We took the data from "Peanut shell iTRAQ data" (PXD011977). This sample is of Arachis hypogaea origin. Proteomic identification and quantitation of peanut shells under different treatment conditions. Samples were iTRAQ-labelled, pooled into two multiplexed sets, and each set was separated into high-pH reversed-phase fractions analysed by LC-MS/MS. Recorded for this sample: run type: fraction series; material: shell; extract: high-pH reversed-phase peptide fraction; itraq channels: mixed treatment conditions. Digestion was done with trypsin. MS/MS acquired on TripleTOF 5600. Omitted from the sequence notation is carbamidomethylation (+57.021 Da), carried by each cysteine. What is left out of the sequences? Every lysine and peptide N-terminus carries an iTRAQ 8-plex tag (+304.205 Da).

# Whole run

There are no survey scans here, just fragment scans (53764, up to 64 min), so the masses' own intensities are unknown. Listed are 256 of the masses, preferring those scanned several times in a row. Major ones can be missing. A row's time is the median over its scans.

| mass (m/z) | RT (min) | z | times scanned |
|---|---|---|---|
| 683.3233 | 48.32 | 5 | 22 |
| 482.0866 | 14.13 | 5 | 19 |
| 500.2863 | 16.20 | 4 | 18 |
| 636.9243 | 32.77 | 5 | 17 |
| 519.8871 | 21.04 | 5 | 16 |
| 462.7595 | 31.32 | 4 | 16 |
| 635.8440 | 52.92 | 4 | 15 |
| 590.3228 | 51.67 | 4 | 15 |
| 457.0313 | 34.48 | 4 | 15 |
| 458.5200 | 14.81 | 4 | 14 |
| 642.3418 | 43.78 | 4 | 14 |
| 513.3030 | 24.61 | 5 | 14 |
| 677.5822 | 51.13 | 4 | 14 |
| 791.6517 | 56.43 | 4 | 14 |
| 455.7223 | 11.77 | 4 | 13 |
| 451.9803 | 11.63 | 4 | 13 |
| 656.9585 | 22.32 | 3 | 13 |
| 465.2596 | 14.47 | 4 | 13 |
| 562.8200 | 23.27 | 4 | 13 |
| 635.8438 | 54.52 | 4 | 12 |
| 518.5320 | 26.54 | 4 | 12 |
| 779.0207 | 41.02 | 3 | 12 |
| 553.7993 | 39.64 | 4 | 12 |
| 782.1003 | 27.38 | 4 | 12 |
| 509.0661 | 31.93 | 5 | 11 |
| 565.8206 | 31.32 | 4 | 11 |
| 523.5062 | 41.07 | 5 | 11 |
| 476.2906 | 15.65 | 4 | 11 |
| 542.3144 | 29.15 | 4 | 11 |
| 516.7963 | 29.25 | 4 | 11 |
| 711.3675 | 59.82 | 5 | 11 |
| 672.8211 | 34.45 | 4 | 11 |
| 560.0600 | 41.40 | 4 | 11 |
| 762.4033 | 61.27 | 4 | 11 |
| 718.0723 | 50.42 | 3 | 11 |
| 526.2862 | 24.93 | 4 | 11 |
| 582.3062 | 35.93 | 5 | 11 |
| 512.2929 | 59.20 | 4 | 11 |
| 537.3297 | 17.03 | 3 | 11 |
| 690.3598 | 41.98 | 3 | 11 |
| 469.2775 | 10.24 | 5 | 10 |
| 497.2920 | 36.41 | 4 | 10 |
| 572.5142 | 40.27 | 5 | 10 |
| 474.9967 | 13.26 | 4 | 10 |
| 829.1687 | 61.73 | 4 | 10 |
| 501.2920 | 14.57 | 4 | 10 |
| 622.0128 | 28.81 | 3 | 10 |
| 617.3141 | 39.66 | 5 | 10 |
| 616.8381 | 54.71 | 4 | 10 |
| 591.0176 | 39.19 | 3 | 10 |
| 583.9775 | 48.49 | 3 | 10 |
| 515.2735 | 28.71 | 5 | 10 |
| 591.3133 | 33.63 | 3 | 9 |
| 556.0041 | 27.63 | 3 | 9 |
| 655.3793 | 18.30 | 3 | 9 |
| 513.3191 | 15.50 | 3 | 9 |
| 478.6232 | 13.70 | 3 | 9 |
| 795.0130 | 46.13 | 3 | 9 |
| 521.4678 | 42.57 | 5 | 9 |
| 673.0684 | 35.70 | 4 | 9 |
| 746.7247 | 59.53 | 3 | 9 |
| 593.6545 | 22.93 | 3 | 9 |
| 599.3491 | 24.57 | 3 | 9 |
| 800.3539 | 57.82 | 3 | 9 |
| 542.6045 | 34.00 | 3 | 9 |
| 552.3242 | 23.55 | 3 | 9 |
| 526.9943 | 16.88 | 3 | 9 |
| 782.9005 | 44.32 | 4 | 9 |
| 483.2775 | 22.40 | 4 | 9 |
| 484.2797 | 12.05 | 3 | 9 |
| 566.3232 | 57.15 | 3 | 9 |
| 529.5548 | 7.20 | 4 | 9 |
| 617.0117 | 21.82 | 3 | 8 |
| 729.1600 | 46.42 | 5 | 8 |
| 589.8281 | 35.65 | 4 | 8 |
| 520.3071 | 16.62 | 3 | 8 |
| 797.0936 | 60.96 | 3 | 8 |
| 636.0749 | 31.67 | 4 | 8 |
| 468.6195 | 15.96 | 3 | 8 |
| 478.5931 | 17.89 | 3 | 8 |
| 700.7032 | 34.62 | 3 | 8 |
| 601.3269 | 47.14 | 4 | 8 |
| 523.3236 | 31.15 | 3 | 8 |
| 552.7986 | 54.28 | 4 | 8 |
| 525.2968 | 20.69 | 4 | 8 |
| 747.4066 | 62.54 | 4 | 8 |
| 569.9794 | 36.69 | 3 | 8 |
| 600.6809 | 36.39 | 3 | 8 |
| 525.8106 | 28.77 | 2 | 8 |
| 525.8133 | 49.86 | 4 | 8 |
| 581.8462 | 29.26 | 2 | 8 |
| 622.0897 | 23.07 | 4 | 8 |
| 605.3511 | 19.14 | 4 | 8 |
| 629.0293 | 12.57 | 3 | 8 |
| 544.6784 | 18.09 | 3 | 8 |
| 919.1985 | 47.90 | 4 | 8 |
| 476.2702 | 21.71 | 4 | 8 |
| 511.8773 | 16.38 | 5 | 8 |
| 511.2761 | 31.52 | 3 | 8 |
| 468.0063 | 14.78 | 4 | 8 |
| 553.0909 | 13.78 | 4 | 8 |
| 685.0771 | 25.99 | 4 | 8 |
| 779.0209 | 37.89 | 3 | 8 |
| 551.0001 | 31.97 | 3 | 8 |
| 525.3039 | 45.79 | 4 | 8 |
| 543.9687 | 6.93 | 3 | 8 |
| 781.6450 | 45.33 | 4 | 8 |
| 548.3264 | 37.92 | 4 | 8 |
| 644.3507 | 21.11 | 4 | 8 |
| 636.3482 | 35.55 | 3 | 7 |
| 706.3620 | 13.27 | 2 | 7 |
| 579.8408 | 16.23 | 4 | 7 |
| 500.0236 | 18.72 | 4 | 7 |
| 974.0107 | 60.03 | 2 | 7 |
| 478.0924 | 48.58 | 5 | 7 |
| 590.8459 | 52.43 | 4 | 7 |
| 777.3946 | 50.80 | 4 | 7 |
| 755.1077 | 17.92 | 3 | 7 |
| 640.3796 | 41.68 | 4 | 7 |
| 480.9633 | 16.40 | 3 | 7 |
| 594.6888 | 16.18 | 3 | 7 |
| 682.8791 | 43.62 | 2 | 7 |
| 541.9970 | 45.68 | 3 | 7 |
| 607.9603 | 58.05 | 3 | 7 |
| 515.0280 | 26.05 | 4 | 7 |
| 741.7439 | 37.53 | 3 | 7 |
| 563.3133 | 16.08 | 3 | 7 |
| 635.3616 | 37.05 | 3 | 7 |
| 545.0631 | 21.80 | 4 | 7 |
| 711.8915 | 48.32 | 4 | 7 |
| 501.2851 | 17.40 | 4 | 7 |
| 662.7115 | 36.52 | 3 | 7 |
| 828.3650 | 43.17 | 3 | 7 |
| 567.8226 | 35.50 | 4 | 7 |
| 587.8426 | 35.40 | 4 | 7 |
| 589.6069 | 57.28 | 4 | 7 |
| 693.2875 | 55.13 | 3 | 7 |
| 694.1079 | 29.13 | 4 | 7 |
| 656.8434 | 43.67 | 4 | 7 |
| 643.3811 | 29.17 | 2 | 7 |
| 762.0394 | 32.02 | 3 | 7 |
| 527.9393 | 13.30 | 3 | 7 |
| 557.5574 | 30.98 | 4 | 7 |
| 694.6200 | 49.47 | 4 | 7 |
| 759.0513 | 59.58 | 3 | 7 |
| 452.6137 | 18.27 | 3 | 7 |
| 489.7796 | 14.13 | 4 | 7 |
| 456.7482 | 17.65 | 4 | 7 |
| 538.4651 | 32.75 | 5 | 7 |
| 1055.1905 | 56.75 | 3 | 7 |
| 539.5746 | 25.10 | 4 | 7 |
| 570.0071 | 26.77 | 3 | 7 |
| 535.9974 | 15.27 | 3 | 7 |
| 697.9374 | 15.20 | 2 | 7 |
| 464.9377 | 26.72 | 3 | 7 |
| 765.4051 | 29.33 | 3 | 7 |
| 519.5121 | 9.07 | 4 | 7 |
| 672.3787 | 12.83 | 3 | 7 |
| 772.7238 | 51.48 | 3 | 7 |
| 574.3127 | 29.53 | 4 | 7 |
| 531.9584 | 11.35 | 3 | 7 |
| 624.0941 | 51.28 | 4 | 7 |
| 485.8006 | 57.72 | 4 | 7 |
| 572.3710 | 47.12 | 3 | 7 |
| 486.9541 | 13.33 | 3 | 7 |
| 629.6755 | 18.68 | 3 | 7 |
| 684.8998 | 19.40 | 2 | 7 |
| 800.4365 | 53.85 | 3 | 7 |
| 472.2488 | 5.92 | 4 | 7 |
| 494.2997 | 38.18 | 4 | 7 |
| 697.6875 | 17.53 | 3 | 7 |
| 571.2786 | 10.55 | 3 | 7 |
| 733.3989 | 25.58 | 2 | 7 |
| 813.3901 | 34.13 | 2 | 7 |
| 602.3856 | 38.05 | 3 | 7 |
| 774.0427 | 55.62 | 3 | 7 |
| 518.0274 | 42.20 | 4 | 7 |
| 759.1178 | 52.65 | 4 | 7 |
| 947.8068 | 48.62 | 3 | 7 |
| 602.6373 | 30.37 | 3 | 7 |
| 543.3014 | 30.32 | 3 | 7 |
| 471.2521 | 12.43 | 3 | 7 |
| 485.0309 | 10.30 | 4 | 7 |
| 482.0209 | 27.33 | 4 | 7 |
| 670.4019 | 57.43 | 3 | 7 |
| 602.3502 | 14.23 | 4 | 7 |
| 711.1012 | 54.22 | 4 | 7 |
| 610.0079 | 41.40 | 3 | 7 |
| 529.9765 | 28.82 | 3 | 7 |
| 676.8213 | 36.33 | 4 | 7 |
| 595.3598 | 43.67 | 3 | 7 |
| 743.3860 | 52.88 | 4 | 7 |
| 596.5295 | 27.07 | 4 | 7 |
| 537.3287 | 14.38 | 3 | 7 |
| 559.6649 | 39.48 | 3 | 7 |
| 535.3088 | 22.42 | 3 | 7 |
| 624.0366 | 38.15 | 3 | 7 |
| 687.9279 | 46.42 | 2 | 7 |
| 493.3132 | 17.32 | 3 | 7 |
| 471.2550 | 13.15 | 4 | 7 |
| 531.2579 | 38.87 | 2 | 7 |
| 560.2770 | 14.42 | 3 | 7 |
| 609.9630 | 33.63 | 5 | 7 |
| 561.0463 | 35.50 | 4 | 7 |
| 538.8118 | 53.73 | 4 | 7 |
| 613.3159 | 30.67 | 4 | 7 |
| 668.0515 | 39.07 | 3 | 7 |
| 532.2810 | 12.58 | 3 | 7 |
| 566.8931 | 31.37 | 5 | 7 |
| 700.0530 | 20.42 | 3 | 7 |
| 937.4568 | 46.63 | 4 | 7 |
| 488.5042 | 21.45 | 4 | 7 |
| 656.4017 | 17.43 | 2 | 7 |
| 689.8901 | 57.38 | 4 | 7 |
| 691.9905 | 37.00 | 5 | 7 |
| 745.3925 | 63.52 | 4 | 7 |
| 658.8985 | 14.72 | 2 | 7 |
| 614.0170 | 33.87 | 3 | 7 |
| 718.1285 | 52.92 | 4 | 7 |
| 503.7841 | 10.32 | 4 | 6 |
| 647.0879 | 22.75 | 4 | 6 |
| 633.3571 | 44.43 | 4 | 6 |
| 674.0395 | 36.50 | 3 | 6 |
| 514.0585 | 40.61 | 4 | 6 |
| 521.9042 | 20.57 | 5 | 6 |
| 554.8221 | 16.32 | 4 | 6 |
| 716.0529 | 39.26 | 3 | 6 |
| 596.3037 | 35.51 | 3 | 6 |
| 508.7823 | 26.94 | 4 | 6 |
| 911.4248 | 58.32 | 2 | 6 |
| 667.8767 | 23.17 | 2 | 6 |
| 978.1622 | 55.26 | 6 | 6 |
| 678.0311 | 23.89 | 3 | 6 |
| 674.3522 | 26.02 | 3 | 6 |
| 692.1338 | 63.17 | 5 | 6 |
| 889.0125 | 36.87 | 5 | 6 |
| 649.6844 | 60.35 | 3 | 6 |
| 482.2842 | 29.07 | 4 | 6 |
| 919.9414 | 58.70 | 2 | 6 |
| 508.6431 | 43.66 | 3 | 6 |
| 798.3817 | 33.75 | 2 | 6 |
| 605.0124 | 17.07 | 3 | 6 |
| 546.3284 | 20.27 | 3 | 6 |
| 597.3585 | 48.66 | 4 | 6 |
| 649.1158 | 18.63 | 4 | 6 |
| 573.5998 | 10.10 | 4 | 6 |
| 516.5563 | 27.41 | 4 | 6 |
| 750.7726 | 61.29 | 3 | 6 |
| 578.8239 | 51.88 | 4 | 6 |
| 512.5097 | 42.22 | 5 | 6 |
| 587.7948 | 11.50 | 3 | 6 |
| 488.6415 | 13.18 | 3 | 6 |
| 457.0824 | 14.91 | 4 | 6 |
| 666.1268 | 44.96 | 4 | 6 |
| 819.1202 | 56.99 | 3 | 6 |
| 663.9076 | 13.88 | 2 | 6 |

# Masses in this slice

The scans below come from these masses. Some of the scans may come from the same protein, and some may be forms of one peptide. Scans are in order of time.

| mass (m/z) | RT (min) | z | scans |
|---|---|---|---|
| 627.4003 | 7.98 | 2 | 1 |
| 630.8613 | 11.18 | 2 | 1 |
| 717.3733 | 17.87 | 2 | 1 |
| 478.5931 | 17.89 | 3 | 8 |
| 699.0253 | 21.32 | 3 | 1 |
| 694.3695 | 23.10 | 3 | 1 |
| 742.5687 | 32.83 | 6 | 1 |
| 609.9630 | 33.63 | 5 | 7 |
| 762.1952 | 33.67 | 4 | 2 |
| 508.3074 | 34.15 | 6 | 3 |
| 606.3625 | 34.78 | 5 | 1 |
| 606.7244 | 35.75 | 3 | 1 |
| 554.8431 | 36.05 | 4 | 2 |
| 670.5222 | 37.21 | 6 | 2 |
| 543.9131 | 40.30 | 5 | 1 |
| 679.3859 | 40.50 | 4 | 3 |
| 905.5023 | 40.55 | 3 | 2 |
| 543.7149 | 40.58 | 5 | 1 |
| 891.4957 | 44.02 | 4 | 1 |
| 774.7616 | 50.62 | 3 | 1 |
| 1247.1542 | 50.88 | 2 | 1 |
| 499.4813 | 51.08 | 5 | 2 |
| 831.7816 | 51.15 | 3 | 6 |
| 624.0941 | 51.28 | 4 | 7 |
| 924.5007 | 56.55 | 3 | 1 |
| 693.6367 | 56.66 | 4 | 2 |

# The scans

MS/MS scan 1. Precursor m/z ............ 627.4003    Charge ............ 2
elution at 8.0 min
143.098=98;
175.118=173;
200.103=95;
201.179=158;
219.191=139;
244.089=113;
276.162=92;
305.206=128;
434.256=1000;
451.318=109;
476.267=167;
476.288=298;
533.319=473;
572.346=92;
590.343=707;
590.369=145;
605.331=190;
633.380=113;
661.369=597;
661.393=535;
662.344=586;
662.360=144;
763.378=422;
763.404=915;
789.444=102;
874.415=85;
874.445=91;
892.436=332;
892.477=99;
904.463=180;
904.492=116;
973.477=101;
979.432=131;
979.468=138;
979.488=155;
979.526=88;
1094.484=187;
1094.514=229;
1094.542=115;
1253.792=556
Matched peaks: [(451.32, "y1")]
Top hit: AGASVLK - tentative
Another precursor seems to contribute: EVGAQDSETGESLTR [z=3] - y1 175.12, b3 590.34, y6 662.34, b5 789.44, y8 892.44, b6 904.46, y9 979.47

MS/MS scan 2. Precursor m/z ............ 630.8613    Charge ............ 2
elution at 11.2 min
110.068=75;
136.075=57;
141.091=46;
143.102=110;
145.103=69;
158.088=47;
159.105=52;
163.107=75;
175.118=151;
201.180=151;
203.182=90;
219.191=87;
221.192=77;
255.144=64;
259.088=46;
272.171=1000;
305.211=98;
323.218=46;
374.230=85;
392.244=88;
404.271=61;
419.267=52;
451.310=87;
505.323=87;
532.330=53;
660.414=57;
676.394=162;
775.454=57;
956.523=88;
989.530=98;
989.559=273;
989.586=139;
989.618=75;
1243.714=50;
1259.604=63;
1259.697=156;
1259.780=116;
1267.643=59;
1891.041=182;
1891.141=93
Matched peaks: [(175.12, "y1"), (255.14, "y2-NH3"), (272.17, "y2"), (305.21, "whole tag"), (392.24, "b1"), (505.32, "b2"), (676.39, "b4"), (775.45, "b5"), (989.56, "b7")]
Top hit: SLGNVVDPR - confident

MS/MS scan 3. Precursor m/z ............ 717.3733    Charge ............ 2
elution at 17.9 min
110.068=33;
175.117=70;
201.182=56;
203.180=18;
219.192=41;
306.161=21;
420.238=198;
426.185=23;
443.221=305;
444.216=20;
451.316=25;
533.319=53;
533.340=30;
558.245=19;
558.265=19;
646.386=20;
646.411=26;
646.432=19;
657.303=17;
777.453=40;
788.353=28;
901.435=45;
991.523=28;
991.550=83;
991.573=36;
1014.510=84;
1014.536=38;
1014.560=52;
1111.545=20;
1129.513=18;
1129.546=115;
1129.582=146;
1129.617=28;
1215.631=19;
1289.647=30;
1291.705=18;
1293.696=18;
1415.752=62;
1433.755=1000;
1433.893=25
Matched peaks: [(175.12, "y1"), (306.16, "y2"), (420.24, "b1"), (426.19, "y3-NH3"), (443.22, "y3"), (533.32, "b2"), (558.25, "y4"), (646.41, "b3"), (657.30, "y5"), (777.45, "b4"), (788.35, "y6"), (901.44, "y7"), (991.55, "b6"), (1014.51, "y8"), (1433.76, "p")]
Top hit: DIIMVDHMR - confident

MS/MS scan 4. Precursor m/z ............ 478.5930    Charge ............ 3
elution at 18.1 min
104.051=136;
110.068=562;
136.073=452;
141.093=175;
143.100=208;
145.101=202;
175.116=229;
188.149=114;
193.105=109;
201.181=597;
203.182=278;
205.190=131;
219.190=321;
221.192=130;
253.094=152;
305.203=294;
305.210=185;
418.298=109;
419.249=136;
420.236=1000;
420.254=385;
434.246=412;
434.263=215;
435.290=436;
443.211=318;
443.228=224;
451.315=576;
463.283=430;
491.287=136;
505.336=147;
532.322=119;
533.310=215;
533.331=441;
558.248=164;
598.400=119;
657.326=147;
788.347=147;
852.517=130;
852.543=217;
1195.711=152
The same neutral mass as scan 3, at another charge and at about the same time. Shared peaks include that scan's b1, b2, y1, y3, y4 and y6.
Matched peaks: [(104.05, "Imm-M"), (110.07, "Imm-H"), (175.12, "y1"), (305.21, "whole tag"), (420.24, "b1"), (443.21, "y3"), (505.34, "a2"), (533.33, "b2"), (558.25, "y4"), (657.33, "y5"), (788.35, "y6")]
Top hit: DIIMVDHMR - confident

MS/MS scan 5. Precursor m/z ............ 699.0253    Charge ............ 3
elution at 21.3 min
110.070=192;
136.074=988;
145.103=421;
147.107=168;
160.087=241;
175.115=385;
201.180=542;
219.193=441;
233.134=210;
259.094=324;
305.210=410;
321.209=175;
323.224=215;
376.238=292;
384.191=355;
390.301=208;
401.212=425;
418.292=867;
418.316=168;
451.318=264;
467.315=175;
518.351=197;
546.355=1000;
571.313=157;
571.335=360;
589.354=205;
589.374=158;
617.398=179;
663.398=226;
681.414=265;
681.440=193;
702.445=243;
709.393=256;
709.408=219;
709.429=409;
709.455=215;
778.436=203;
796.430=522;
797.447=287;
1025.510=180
Matched peaks: [(136.07, "Imm-Y"), (305.21, "whole tag"), (384.19, "y3-NH3"), (390.30, "a1"), (401.21, "y3"), (418.29, "b1"), (518.35, "a2"), (546.36, "b2"), (571.31, "y5"), (681.41, "a3"), (709.43, "b3"), (778.44, "y7-H2O"), (796.43, "y7"), (1025.51, "y9")]
Top hit: LQYPYTDNPQGLPER - confident

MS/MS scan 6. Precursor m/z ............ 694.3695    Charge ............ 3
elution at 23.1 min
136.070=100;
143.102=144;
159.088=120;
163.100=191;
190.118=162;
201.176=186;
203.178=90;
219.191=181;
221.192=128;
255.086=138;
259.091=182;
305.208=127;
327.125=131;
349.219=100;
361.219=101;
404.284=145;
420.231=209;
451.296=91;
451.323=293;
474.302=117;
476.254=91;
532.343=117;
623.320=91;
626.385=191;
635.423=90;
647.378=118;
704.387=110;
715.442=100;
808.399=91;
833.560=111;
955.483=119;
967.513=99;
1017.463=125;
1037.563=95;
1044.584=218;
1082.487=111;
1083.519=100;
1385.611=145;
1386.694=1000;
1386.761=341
Matched peaks: [(404.28, "b1"), (532.34, "b2"), (647.38, "b3"), (704.39, "b4"), (1037.56, "b7"), (1044.58, "y10")]
Top hit: VQN(+0.98)GYGLTETSPVIAAR - leaning

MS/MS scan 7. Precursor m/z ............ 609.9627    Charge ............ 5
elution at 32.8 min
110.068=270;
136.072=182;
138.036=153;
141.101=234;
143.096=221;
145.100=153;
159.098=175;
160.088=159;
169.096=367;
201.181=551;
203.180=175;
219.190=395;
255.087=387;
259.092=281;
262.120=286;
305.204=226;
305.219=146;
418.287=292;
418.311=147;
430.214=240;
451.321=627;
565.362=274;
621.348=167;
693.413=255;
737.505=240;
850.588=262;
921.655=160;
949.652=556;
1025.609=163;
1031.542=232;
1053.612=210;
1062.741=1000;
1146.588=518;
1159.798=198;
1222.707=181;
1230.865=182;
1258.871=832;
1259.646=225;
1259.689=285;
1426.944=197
Matched peaks: [(110.07, "Imm-H"), (141.10, "PA-CO internal"), (169.10, "PA internal"), (451.32, "y1"), (565.36, "y2"), (693.41, "y4"), (737.51, "b1"), (850.59, "b2"), (921.66, "a3"), (949.65, "b3"), (1031.54, "y8"), (1062.74, "b4"), (1146.59, "y9"), (1159.80, "b5"), (1230.87, "a6"), (1258.87, "b6"), (1259.65, "y10"), (1426.94, "b8")]
Top hit: KLVLPVPAFNVIN(+0.98)GGSHAGNK - fairly confident

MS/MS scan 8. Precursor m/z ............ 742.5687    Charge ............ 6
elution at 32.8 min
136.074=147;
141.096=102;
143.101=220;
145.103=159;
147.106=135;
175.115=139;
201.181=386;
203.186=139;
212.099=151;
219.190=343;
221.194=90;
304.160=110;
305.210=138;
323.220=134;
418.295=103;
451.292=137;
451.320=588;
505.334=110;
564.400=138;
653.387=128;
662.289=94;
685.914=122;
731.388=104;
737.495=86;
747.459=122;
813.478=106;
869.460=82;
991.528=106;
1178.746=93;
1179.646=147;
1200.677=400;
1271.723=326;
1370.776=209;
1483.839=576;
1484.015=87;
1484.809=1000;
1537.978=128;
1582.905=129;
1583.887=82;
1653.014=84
Matched peaks: [(136.07, "Imm-Y"), (305.21, "whole tag"), (451.32, "y1"), (564.40, "y2"), (869.46, "b11-H2O²⁺"), (1200.68, "b5"), (1271.72, "b6"), (1370.78, "b7"), (1484.81, "b8"), (1537.98, "y8"), (1583.89, "b9"), (1653.01, "y9")]
Top hit: KYGQDAVNVGDEGGFAPNIQEN(+0.98)KEGLELLK - leaning; alternatively KYGQDAVNVGDEGGFAPNIQENKEGLELLK at M+1 - doubtful; alternatively KYGQDAVNVGDEGGFAPN(+0.98)IQENKEGLELLK - doubtful

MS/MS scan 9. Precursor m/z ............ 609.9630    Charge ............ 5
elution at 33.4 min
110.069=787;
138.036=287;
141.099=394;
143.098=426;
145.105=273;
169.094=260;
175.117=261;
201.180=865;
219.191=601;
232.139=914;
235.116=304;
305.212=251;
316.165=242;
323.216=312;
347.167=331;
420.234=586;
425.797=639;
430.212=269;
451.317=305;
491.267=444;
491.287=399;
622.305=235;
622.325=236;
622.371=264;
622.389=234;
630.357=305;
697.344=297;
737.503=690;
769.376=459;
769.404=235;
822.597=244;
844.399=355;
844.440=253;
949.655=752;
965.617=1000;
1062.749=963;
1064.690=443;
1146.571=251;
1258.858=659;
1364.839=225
Same precursor as scan 7. Recurring here: that scan's b1, b3, b4, b6, y1 and y9.
Matched peaks: [(110.07, "Imm-H"), (305.21, "whole tag"), (316.17, "PAF internal"), (425.80, "b2²⁺"), (451.32, "y1"), (622.39, "y3"), (737.50, "b1"), (822.60, "a2"), (949.66, "b3"), (1062.75, "b4"), (1146.57, "y9"), (1258.86, "b6")]
Top hit: KLVLPVPAFNVIN(+0.98)GGSHAGNK - tentative; alternatively KLVLPVPAFNVINGGSHAGNK at M+1 - doubtful
The 1 Da shift has two readings: isotope or deamidation.

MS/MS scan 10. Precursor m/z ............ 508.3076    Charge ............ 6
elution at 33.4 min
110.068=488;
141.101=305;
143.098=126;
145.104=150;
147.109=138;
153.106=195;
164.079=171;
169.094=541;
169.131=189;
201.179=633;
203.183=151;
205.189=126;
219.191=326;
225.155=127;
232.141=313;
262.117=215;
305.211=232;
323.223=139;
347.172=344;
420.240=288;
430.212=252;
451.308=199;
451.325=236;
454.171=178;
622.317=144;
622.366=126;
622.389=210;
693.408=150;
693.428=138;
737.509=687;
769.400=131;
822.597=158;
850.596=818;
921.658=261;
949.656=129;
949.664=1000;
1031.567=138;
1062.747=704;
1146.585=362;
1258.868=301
Compared with scan 7, this peptide measures about 0.98 Da lighter. The peaks in common include that scan's b1, b2, b3, b4, b6, y1 and y4.
Matched peaks: [(262.12, "FN internal"), (305.21, "whole tag"), (451.33, "y1"), (622.39, "y3"), (693.43, "y4"), (737.51, "b1"), (822.60, "a2"), (850.60, "b2"), (921.66, "a3"), (949.66, "b3"), (1031.57, "y8"), (1062.75, "b4"), (1258.87, "b6")]
Top hit: KLVLPVPAFNVINGGSHAGNK - fairly confident

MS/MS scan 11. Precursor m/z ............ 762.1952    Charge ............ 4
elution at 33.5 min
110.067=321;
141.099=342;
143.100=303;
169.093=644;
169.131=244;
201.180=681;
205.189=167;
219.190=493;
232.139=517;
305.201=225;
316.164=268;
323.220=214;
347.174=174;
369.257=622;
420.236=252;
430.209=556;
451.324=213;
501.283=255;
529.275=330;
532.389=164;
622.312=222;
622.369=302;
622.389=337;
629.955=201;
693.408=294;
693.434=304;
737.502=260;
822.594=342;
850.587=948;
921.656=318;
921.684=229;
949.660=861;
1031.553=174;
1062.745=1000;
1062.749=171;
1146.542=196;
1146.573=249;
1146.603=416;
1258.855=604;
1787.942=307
Same neutral mass as scan 7, at another charge. The peaks in common include scan 7's b2, b3, b4, b6, y1, y4, y8 and y9.
Matched peaks: [(316.16, "PAF internal"), (369.26, "b1²⁺"), (430.21, "PAFN internal"), (451.32, "y1"), (529.28, "PAFNV internal"), (622.39, "y3"), (693.41, "y4"), (737.50, "b1"), (822.59, "a2"), (850.59, "b2"), (921.68, "a3"), (949.66, "b3"), (1031.55, "y8"), (1062.75, "b4"), (1146.57, "y9"), (1258.86, "b6"), (1787.94, "y15")]
Top hit: KLVLPVPAFNVIN(+0.98)GGSHAGNK - fairly confident

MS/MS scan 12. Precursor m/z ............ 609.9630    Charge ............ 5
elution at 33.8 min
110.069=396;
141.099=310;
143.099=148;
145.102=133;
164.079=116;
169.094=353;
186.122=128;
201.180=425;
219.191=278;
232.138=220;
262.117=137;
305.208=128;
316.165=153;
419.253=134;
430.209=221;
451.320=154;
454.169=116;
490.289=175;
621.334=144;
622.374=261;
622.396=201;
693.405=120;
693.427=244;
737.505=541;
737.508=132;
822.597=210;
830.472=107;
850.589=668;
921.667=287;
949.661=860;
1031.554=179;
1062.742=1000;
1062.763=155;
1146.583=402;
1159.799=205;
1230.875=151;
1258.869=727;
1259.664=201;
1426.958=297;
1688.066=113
The same precursor as scan 7. Shared peaks include scan 7's b5, b6, b8, y1, y4, y8, y9 and y10.
Matched peaks: [(110.07, "Imm-H"), (262.12, "FN internal"), (316.17, "PAF internal"), (430.21, "PAFN internal"), (451.32, "y1"), (621.33, "y10-H2O²⁺"), (622.37, "y3"), (693.43, "y4"), (737.51, "b1"), (822.60, "a2"), (830.47, "y5"), (850.59, "b2"), (921.67, "a3"), (949.66, "b3"), (1031.55, "y8"), (1062.74, "b4"), (1146.58, "y9"), (1159.80, "b5"), (1230.88, "a6"), (1258.87, "b6"), (1259.66, "y10"), (1426.96, "b8"), (1688.07, "b10")]
Top hit: KLVLPVPAFNVIN(+0.98)GGSHAGNK - confident

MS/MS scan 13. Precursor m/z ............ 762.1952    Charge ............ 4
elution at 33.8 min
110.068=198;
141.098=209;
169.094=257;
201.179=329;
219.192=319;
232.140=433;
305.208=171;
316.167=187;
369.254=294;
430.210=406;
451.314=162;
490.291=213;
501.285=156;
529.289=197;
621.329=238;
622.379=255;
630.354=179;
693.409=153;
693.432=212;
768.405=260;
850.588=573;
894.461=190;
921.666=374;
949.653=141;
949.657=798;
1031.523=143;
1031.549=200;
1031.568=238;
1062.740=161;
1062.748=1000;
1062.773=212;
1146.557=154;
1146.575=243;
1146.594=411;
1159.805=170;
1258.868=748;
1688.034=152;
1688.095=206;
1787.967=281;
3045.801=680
Same precursor as scan 11 and at about the same time. The peaks in common include scan 11's b4, b6, y1, y3, y4, y8, y9 and y15.
Matched peaks: [(110.07, "Imm-H"), (169.09, "PA internal"), (305.21, "whole tag"), (316.17, "PAF internal"), (369.25, "b1²⁺"), (451.31, "y1"), (621.33, "y10-H2O²⁺"), (622.38, "y3"), (693.41, "y4"), (850.59, "b2"), (894.46, "y15²⁺"), (921.67, "a3"), (949.66, "b3"), (1031.55, "y8"), (1062.75, "b4"), (1146.58, "y9"), (1159.81, "b5"), (1258.87, "b6"), (1688.10, "b10"), (1787.97, "y15")]
Top hit: KLVLPVPAFNVIN(+0.98)GGSHAGNK - confident

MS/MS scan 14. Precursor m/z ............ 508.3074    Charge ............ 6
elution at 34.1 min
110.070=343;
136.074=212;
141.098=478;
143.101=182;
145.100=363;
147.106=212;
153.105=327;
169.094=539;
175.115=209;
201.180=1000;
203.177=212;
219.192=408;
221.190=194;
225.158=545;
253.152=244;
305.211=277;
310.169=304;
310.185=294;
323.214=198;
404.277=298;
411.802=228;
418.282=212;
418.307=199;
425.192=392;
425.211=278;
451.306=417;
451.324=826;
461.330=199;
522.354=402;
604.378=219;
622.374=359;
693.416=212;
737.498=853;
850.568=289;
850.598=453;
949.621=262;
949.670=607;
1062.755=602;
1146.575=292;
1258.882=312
The same precursor as scan 10. Recurring here: scan 10's b1, b2, b3, b4, b6, y1 and y4.
Matched peaks: [(110.07, "Imm-H"), (305.21, "whole tag"), (451.32, "y1"), (604.38, "y3-H2O"), (622.37, "y3"), (693.42, "y4"), (737.50, "b1"), (850.60, "b2"), (949.67, "b3"), (1062.76, "b4"), (1258.88, "b6")]
Top hit: KLVLPVPAFNVINGGSHAGNK - fairly confident

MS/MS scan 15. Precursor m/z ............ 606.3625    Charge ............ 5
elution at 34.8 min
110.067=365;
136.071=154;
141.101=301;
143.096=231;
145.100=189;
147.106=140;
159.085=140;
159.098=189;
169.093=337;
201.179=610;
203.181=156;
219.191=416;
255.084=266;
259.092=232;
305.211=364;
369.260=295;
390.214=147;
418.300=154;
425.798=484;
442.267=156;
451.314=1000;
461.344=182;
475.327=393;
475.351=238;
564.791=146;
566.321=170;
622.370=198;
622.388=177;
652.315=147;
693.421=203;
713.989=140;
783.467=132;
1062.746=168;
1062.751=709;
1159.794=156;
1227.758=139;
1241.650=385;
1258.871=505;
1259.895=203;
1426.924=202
Compared with scan 14, this peptide measures about 17.02 Da lighter. Shared peaks include that scan's b4, b6, y1, y3 and y4.
Matched peaks: [(305.21, "whole tag"), (369.26, "b1²⁺"), (425.80, "b2²⁺"), (451.31, "y1"), (475.33, "b3²⁺"), (564.79, "y9²⁺"), (622.39, "y3"), (693.42, "y4"), (713.99, "b8²⁺"), (1062.75, "b4"), (1159.79, "b5"), (1241.65, "y10"), (1258.87, "b6")]
Top hit: KLVLPVPAFNVIN(-17.03)GGSHAGNK - leaning

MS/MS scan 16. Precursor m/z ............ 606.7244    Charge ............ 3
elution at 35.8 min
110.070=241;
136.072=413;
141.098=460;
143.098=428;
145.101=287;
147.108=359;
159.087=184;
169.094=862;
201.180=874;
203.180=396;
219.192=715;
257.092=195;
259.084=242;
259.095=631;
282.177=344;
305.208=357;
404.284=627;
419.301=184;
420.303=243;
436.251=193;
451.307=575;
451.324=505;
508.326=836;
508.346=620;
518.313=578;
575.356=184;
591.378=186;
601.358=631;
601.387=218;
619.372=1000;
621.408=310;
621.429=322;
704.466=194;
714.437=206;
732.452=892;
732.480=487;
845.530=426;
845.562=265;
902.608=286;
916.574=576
Matched peaks: [(404.28, "b1"), (451.32, "y1"), (508.35, "y2"), (591.38, "a3"), (601.36, "b3-H2O"), (619.37, "b3"), (621.43, "y3"), (704.47, "a4"), (714.44, "b4-H2O"), (732.45, "b4"), (845.53, "b5"), (902.61, "y6"), (916.57, "b6")]
Top hit: VNTIIAPALIGK - confident

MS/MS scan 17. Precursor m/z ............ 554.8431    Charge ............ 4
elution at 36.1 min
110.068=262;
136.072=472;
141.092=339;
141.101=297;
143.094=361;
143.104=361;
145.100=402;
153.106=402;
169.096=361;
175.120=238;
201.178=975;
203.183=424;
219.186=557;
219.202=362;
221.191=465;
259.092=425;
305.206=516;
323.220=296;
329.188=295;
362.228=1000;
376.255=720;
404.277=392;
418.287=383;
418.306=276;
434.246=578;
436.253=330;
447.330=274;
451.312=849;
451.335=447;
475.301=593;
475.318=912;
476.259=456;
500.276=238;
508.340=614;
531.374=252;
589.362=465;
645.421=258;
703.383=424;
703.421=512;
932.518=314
Matched peaks: [(475.32, "b2"), (508.34, "y2"), (589.36, "b3")]
Top hit: AVNNVNTIIAPALIGK - fairly confident

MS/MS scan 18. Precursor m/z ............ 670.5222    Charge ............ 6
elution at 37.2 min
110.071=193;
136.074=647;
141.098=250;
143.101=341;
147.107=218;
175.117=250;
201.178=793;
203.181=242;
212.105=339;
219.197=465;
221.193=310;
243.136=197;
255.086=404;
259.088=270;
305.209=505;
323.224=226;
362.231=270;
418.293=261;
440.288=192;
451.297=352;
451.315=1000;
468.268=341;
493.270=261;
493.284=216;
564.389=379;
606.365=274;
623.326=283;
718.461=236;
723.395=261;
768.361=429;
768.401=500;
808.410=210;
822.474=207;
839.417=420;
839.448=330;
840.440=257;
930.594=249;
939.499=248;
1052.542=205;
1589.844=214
Matched peaks: [(136.07, "Imm-Y"), (305.21, "whole tag"), (440.29, "a1"), (451.30, "y5-H2O²⁺"), (451.32, "y1"), (468.27, "b1"), (564.39, "y2"), (839.42, "b5"), (1052.54, "b7"), (1589.84, "y24²⁺")]
Top hit: YGQDAVNVGDEGGFAPNIQENKEGLELLK at M+1 - doubtful; alternatively YGQDAVN(+0.98)VGDEGGFAPNIQENKEGLELLK - doubtful; alternatively YGQDAVNVGDEGGFAPN(+0.98)IQENKEGLELLK - doubtful; alternatively YGQDAVNVGDEGGFAPNIQEN(+0.98)KEGLELLK - doubtful
The 1 Da shift has two readings: isotope or deamidation.

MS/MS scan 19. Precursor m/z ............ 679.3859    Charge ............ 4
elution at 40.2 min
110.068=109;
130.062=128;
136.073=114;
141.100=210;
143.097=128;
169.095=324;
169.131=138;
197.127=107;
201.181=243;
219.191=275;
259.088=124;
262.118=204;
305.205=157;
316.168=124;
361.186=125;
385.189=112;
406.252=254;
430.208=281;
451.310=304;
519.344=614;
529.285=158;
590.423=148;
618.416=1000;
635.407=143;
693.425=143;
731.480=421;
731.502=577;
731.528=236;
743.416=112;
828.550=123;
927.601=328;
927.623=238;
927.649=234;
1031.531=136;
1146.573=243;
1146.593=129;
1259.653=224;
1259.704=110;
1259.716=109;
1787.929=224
Matched peaks: [(169.13, "PV-CO internal"), (197.13, "PV internal"), (262.12, "FN internal"), (316.17, "PAF internal"), (361.19, "FNV internal"), (406.25, "b1"), (430.21, "PAFN internal"), (451.31, "y1"), (519.34, "b2"), (590.42, "a3"), (618.42, "b3"), (693.43, "y4"), (731.50, "b4"), (828.55, "b5"), (927.62, "b6"), (1146.57, "y9"), (1259.65, "y10"), (1787.93, "y15")]
Top hit: TLVLPVPAFNVIN(+0.98)GGSHAGNK - fairly confident

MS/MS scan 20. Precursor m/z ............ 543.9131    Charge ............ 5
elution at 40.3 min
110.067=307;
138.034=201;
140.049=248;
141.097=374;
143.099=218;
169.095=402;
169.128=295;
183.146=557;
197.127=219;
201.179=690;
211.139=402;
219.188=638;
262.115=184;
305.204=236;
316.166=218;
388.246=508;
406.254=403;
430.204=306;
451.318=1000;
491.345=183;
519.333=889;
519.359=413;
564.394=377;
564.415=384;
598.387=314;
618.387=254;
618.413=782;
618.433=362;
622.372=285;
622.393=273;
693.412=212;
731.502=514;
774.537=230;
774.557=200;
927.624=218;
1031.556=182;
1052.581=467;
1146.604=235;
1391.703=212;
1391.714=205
Matched peaks: [(316.17, "PAF internal"), (406.25, "b1"), (451.32, "y1"), (491.35, "a2"), (618.41, "b3"), (622.39, "y3"), (693.41, "y4"), (731.50, "b4"), (927.62, "b6"), (1031.56, "y8")]
Top hit: TLVLPVPAFNVIN(+0.98)GGSHAGNK at M+1 - doubtful; alternatively TLVLPVPAFNVINGGSHAGNK at M+2 - doubtful; alternatively TLVLPVPAFN(+0.98)VINGGSHAGNK at M+1 - doubtful
The 1 Da shift has two readings: isotope or deamidation.

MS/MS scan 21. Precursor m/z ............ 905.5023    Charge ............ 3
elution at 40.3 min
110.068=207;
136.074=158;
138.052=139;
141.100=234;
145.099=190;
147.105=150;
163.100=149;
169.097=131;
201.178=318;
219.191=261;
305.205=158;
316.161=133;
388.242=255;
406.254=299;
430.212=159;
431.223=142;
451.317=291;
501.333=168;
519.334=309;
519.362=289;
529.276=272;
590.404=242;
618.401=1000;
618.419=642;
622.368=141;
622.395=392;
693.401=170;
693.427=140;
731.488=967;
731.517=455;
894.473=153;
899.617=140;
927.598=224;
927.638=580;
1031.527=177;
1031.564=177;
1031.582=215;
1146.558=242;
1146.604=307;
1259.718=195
The same neutral mass as scan 19, in a different charge state and at about the same time. The peaks in common include scan 19's b1, b2, b3, b4, y1, y4 and y9.
Matched peaks: [(406.25, "b1"), (451.32, "y1"), (501.33, "b2-H2O"), (519.33, "b2"), (529.28, "PAFNV internal"), (618.42, "b3"), (693.43, "y4"), (731.49, "b4"), (894.47, "y15²⁺"), (1031.56, "y8"), (1146.56, "y9")]
Top hit: TLVLPVPAFNVIN(+0.98)GGSHAGNK - leaning; alternatively TLVLPVPAFN(+0.98)VINGGSHAGNK - doubtful
The fragments leave the site open.

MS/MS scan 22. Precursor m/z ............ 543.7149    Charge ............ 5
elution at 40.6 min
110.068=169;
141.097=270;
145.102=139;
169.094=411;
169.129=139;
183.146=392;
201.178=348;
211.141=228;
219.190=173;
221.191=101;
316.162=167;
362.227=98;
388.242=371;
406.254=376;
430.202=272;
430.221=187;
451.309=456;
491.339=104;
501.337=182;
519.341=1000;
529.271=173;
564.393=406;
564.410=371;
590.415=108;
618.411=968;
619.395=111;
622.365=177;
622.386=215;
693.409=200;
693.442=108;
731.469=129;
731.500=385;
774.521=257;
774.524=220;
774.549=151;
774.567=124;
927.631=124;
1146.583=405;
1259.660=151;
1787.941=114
The same neutral mass as scan 19, at another charge and at about the same time. Recurring here: that scan's b3, b4, b6, y1, y4, y9, y10 and y15.
Matched peaks: [(211.14, "LP internal"), (316.16, "PAF internal"), (406.25, "b1"), (451.31, "y1"), (501.34, "b2-H2O"), (519.34, "b2"), (590.42, "a3"), (618.41, "b3"), (622.39, "y3"), (693.41, "y4"), (731.50, "b4"), (927.63, "b6"), (1146.58, "y9"), (1259.66, "y10"), (1787.94, "y15")]
Top hit: TLVLPVPAFNVIN(+0.98)GGSHAGNK - fairly confident

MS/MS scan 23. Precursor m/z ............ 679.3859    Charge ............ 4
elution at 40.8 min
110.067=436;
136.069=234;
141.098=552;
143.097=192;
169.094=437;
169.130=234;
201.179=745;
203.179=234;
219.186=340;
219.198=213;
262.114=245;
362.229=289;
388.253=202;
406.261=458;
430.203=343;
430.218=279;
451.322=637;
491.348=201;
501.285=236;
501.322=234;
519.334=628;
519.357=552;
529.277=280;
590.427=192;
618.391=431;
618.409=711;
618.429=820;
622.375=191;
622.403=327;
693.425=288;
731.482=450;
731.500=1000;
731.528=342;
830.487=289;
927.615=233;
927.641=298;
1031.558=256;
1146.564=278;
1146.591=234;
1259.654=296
Same precursor as scan 19. Shared peaks include that scan's b2, b3, b4, b6, y1, y4, y9 and y10.
Matched peaks: [(406.26, "b1"), (451.32, "y1"), (491.35, "a2"), (519.33, "b2"), (529.28, "PAFNV internal"), (590.43, "a3"), (618.41, "b3"), (622.38, "y3"), (693.43, "y4"), (731.50, "b4"), (830.49, "y5"), (927.62, "b6"), (1031.56, "y8"), (1146.59, "y9"), (1259.65, "y10")]
Top hit: TLVLPVPAFNVIN(+0.98)GGSHAGNK - fairly confident

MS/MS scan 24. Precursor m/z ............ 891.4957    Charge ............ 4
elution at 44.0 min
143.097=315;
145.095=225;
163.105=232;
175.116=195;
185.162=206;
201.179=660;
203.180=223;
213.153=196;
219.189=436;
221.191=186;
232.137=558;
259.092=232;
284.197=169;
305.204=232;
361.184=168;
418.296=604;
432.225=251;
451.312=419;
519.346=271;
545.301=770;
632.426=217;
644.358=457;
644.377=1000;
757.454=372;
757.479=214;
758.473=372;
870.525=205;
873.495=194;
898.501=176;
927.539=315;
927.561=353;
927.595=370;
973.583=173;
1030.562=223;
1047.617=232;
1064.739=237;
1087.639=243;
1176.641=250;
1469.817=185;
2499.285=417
Matched peaks: [(175.12, "y1"), (232.14, "y2"), (284.20, "GII internal"), (361.18, "y3"), (418.30, "b1"), (432.23, "y4"), (519.35, "b2"), (545.30, "y5"), (632.43, "b3"), (644.38, "y6"), (757.45, "y7"), (870.53, "y8"), (898.50, "b18³⁺"), (927.56, "y9"), (1047.62, "b12²⁺"), (1064.74, "b4"), (1087.64, "b13-NH3²⁺"), (1469.82, "y14"), (2499.29, "y22")]
Top hit: ITIKPQTDRWVFPETNTGIIVLAEGR - confident

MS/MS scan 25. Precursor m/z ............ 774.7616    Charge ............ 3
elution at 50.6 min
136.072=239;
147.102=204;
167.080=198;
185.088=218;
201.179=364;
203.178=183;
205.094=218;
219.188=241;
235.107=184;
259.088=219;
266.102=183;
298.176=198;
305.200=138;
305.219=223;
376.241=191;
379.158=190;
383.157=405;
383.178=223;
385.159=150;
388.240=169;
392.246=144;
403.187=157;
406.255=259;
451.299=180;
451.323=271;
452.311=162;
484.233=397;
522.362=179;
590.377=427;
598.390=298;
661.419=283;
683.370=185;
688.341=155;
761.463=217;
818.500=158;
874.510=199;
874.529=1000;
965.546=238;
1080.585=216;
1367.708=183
Matched peaks: [(298.18, "PSL internal"), (406.26, "b1"), (451.32, "y1"), (590.38, "b3"), (598.39, "y2"), (661.42, "b4"), (761.46, "y3"), (874.53, "b6"), (965.55, "y5"), (1080.59, "y6")]
Top hit: TLAANVPSLADFGYFK - confident

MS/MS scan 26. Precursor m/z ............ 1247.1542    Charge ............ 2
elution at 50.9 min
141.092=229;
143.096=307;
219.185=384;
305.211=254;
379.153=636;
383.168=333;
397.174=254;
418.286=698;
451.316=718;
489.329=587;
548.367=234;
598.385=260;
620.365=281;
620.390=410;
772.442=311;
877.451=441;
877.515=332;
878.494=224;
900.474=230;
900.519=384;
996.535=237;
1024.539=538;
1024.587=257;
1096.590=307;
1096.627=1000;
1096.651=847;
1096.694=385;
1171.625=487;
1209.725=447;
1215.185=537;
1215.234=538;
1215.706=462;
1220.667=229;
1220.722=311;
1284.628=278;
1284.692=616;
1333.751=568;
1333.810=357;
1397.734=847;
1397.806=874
Matched peaks: [(305.21, "whole tag"), (451.32, "y1"), (489.33, "b2"), (598.39, "y2"), (620.37, "b3"), (772.44, "y4"), (900.52, "y6"), (1024.54, "b6"), (1096.63, "y8"), (1209.73, "y9"), (1215.19, "p-CH4SO²⁺"), (1220.67, "b8-CH4SO"), (1333.75, "b9-CH4SO"), (1397.73, "b9")]
Top hit: LAMQEFM(+15.99)ILPVGASSFK - confident

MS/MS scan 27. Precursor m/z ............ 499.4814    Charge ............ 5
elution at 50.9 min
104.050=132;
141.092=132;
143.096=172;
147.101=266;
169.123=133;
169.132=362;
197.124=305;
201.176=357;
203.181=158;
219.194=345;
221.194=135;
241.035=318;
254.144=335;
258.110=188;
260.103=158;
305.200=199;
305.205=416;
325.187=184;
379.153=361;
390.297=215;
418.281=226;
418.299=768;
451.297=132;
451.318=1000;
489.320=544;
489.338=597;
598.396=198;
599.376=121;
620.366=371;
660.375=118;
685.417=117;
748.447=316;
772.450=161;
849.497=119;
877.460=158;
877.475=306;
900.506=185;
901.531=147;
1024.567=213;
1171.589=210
The same neutral mass as scan 26, in a different charge state and at about the same time. Recurring here: scan 26's b2, b3, y1, y2, y4 and y6.
Matched peaks: [(104.05, "Imm-M"), (258.11, "QE internal"), (325.19, "PVGA internal"), (390.30, "a1"), (418.30, "b1"), (451.32, "y1"), (489.34, "b2"), (598.40, "y2"), (620.37, "b3"), (685.42, "y3"), (748.45, "b4"), (772.45, "y4"), (877.48, "b5"), (900.51, "y6"), (1171.59, "b7")]
Top hit: LAMQEFM(+15.99)ILPVGASSFK - confident

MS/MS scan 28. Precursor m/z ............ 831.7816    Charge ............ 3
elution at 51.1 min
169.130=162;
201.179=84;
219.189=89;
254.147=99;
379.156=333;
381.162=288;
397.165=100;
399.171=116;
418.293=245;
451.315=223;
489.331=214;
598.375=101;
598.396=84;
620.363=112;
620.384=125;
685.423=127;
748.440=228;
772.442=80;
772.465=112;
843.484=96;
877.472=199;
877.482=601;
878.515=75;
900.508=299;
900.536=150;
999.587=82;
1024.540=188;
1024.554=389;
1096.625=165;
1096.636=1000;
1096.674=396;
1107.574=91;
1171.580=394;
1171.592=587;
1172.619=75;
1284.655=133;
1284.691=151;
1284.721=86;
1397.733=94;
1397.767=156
Same neutral mass as scan 26, at another charge and at about the same time. Recurring here: that scan's b2, b6, b9, y1, y2, y4, y6 and y8.
Matched peaks: [(254.15, "PVG internal"), (418.29, "b1"), (451.32, "y1"), (489.33, "b2"), (598.40, "y2"), (620.38, "b3"), (685.42, "y3"), (748.44, "b4"), (772.44, "y4"), (843.48, "y5"), (877.47, "b5"), (900.51, "y6"), (999.59, "y7"), (1024.54, "b6"), (1096.63, "y8"), (1107.57, "b7-CH4SO"), (1171.58, "b7"), (1284.66, "b8"), (1397.73, "b9")]
Top hit: LAMQEFM(+15.99)ILPVGASSFK - confident

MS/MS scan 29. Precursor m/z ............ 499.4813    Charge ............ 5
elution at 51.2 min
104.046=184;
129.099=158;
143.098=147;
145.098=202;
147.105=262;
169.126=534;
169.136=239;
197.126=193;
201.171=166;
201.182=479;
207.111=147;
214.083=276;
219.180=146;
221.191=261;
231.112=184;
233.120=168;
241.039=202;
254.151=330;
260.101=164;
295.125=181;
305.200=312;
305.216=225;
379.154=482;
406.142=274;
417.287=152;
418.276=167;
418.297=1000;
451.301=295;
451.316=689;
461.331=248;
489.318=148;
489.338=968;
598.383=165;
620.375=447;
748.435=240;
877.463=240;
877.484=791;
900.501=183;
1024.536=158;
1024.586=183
The same precursor as scan 27 and at about the same time. Recurring here: that scan's b1, b2, b3, b4, b5, y1, y2 and y6.
Matched peaks: [(254.15, "PVG internal"), (418.30, "b1"), (451.32, "y1"), (461.33, "a2"), (489.34, "b2"), (598.38, "y2"), (620.38, "b3"), (748.44, "b4"), (877.48, "b5"), (900.50, "y6"), (1024.54, "b6")]
Top hit: LAMQEFM(+15.99)ILPVGASSFK - confident

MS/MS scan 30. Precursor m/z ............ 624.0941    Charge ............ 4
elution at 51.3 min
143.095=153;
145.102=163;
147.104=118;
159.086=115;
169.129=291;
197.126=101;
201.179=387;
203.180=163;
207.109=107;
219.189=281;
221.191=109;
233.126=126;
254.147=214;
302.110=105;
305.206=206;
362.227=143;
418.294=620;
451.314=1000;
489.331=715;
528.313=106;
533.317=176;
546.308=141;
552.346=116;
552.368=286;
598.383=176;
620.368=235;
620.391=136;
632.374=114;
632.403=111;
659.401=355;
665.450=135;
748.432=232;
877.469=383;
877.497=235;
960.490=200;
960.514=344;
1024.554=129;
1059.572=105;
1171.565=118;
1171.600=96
Same neutral mass as scan 29, at another charge and at about the same time. Recurring here: scan 29's b1, b2, b3, b4, b5, b6, y1 and y2.
Matched peaks: [(254.15, "PVG internal"), (418.29, "b1"), (451.31, "y1"), (489.33, "b2"), (598.38, "y2"), (620.37, "b3"), (748.43, "b4"), (877.47, "b5"), (1024.55, "b6"), (1171.57, "b7")]
Top hit: LAMQEFM(+15.99)ILPVGASSFK - confident

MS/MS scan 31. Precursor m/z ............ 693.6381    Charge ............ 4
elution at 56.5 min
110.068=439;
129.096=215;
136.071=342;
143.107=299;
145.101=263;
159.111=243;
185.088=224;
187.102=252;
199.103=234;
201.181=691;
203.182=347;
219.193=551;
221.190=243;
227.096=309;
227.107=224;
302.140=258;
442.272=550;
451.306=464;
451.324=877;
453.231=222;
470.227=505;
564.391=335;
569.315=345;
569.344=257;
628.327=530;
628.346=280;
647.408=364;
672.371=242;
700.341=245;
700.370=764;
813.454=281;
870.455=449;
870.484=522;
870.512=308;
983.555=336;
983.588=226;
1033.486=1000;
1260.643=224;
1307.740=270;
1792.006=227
Matched peaks: [(451.32, "y1"), (470.23, "PSLGD internal"), (569.32, "b2"), (672.37, "a3"), (700.37, "b3"), (813.45, "b4"), (870.48, "b5"), (983.56, "b6")]
Top hit: TYMIGIPSLGDSVVPEMLLK - fairly confident

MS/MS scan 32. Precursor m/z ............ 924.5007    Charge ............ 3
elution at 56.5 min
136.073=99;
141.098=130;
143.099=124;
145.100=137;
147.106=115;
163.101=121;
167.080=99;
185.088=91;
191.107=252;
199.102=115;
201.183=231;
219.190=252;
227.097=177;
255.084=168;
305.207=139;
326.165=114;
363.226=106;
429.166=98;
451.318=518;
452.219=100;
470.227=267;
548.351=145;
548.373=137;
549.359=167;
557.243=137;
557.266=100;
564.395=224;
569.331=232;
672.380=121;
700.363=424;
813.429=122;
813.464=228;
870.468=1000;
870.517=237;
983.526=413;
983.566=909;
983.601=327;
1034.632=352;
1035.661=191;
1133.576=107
Same neutral mass as scan 31, in a different charge state and at about the same time. The peaks in common include that scan's b3, b4, b5, b6 and y1.
Matched peaks: [(136.07, "Imm-Y"), (451.32, "y1"), (470.23, "PSLGD internal"), (564.40, "y2"), (569.33, "b2"), (672.38, "a3"), (700.36, "b3"), (813.46, "b4"), (870.47, "b5"), (983.57, "b6"), (1034.63, "y6")]
Top hit: TYMIGIPSLGDSVVPEMLLK - fairly confident

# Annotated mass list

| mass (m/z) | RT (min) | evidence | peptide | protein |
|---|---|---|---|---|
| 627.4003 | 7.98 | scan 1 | AGASVLK (uncertain) | phosphopyruvate hydratase (A0A444YP26), if the peptide is right |
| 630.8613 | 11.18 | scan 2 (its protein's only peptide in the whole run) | SLGNVVDPR | isoleucine--tRNA ligase (A0A444XGX6) (rests on one peptide) |
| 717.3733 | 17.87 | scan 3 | DIIMVDHMR | Adenosylhomocysteinase (A0A444ZRU7) |
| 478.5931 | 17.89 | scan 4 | DIIMVDHMR | Adenosylhomocysteinase (A0A444ZRU7) |
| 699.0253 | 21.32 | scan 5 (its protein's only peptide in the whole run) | LQYPYTDNPQGLPER | Uncharacterized protein (A0A444ZWR9) (rests on one peptide) |
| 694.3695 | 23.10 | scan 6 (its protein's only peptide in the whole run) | VQN(+0.98)GYGLTETSPVIAAR (uncertain) | AMP-dependent synthetase/ligase domain-containing protein (A0A445DKH9), if the peptide is right (rests on one peptide) |
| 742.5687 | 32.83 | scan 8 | KYGQDAVNVGDEGGFAPNIQEN(+0.98)KEGLELLK (modification uncertain) | phosphopyruvate hydratase (A0A444YP26) |
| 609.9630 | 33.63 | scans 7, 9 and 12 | KLVLPVPAFNVIN(+0.98)GGSHAGNK | phosphopyruvate hydratase (A0A444YP26) |
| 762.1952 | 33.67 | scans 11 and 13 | KLVLPVPAFNVIN(+0.98)GGSHAGNK | phosphopyruvate hydratase (A0A444YP26) |
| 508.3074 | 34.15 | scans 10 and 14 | KLVLPVPAFNVINGGSHAGNK | phosphopyruvate hydratase (A0A444YP26) |
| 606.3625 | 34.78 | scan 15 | KLVLPVPAFNVIN(-17.03)GGSHAGNK (uncertain) | phosphopyruvate hydratase (A0A444YP26), if the peptide is right |
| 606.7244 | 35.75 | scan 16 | VNTIIAPALIGK | phosphopyruvate hydratase (A0A444YP26) |
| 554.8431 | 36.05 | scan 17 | AVNNVNTIIAPALIGK | phosphopyruvate hydratase (A0A444YP26) |
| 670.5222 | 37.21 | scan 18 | YGQDAVNVGDEGGFAPNIQENKEGLELLK at M+1 (only a guess) | phosphopyruvate hydratase (A0A444YP26), if the peptide is right |
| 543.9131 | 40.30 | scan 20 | TLVLPVPAFNVIN(+0.98)GGSHAGNK at M+1 (uncertain) | a variant or close relative of phosphopyruvate hydratase (A0A444YP26) |
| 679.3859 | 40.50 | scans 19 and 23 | TLVLPVPAFNVIN(+0.98)GGSHAGNK | a variant or close relative of phosphopyruvate hydratase (A0A444YP26) |
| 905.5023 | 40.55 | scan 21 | TLVLPVPAFNVIN(+0.98)GGSHAGNK (uncertain) | a variant or close relative of phosphopyruvate hydratase (A0A444YP26), if the peptide is right |
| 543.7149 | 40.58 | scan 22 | TLVLPVPAFNVIN(+0.98)GGSHAGNK | a variant or close relative of phosphopyruvate hydratase (A0A444YP26) |
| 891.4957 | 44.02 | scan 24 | ITIKPQTDRWVFPETNTGIIVLAEGR | Adenosylhomocysteinase (A0A444ZRU7) |
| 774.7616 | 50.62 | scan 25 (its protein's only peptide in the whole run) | TLAANVPSLADFGYFK | Plant/T31B5-30 protein (A0A445A4K6) (rests on one peptide) |
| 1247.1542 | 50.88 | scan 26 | LAMQEFM(+15.99)ILPVGASSFK | phosphopyruvate hydratase (A0A444YP26) |
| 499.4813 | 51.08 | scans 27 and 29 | LAMQEFM(+15.99)ILPVGASSFK | phosphopyruvate hydratase (A0A444YP26) |
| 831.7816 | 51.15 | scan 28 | LAMQEFM(+15.99)ILPVGASSFK | phosphopyruvate hydratase (A0A444YP26) |
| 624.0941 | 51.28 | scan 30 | LAMQEFM(+15.99)ILPVGASSFK | phosphopyruvate hydratase (A0A444YP26) |
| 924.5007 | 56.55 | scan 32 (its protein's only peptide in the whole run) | TYMIGIPSLGDSVVPEMLLK | Uncharacterized protein (A0A445AW04) (rests on one peptide) |
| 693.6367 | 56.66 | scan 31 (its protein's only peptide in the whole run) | TYMIGIPSLGDSVVPEMLLK | Uncharacterized protein (A0A445AW04) (rests on one peptide) |

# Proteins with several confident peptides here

- Scans 3, 4 and 24: 2 peptides of Adenosylhomocysteinase (Ahy_B03g061767, A0A444ZRU7). These scans cover residues 329-337 and 369-394 of its 485 residues.
- Scans 7, 8, 10, 11, 12, 13, 14, 16, 17, 19, 20, 22, 23, 26, 27, 28, 29 and 30: 6 peptides of phosphopyruvate hydratase (Ahy_B06g082926, A0A444YP26) or of its close relatives. Scans 1, 9, 15, 18 and 21 may belong here too.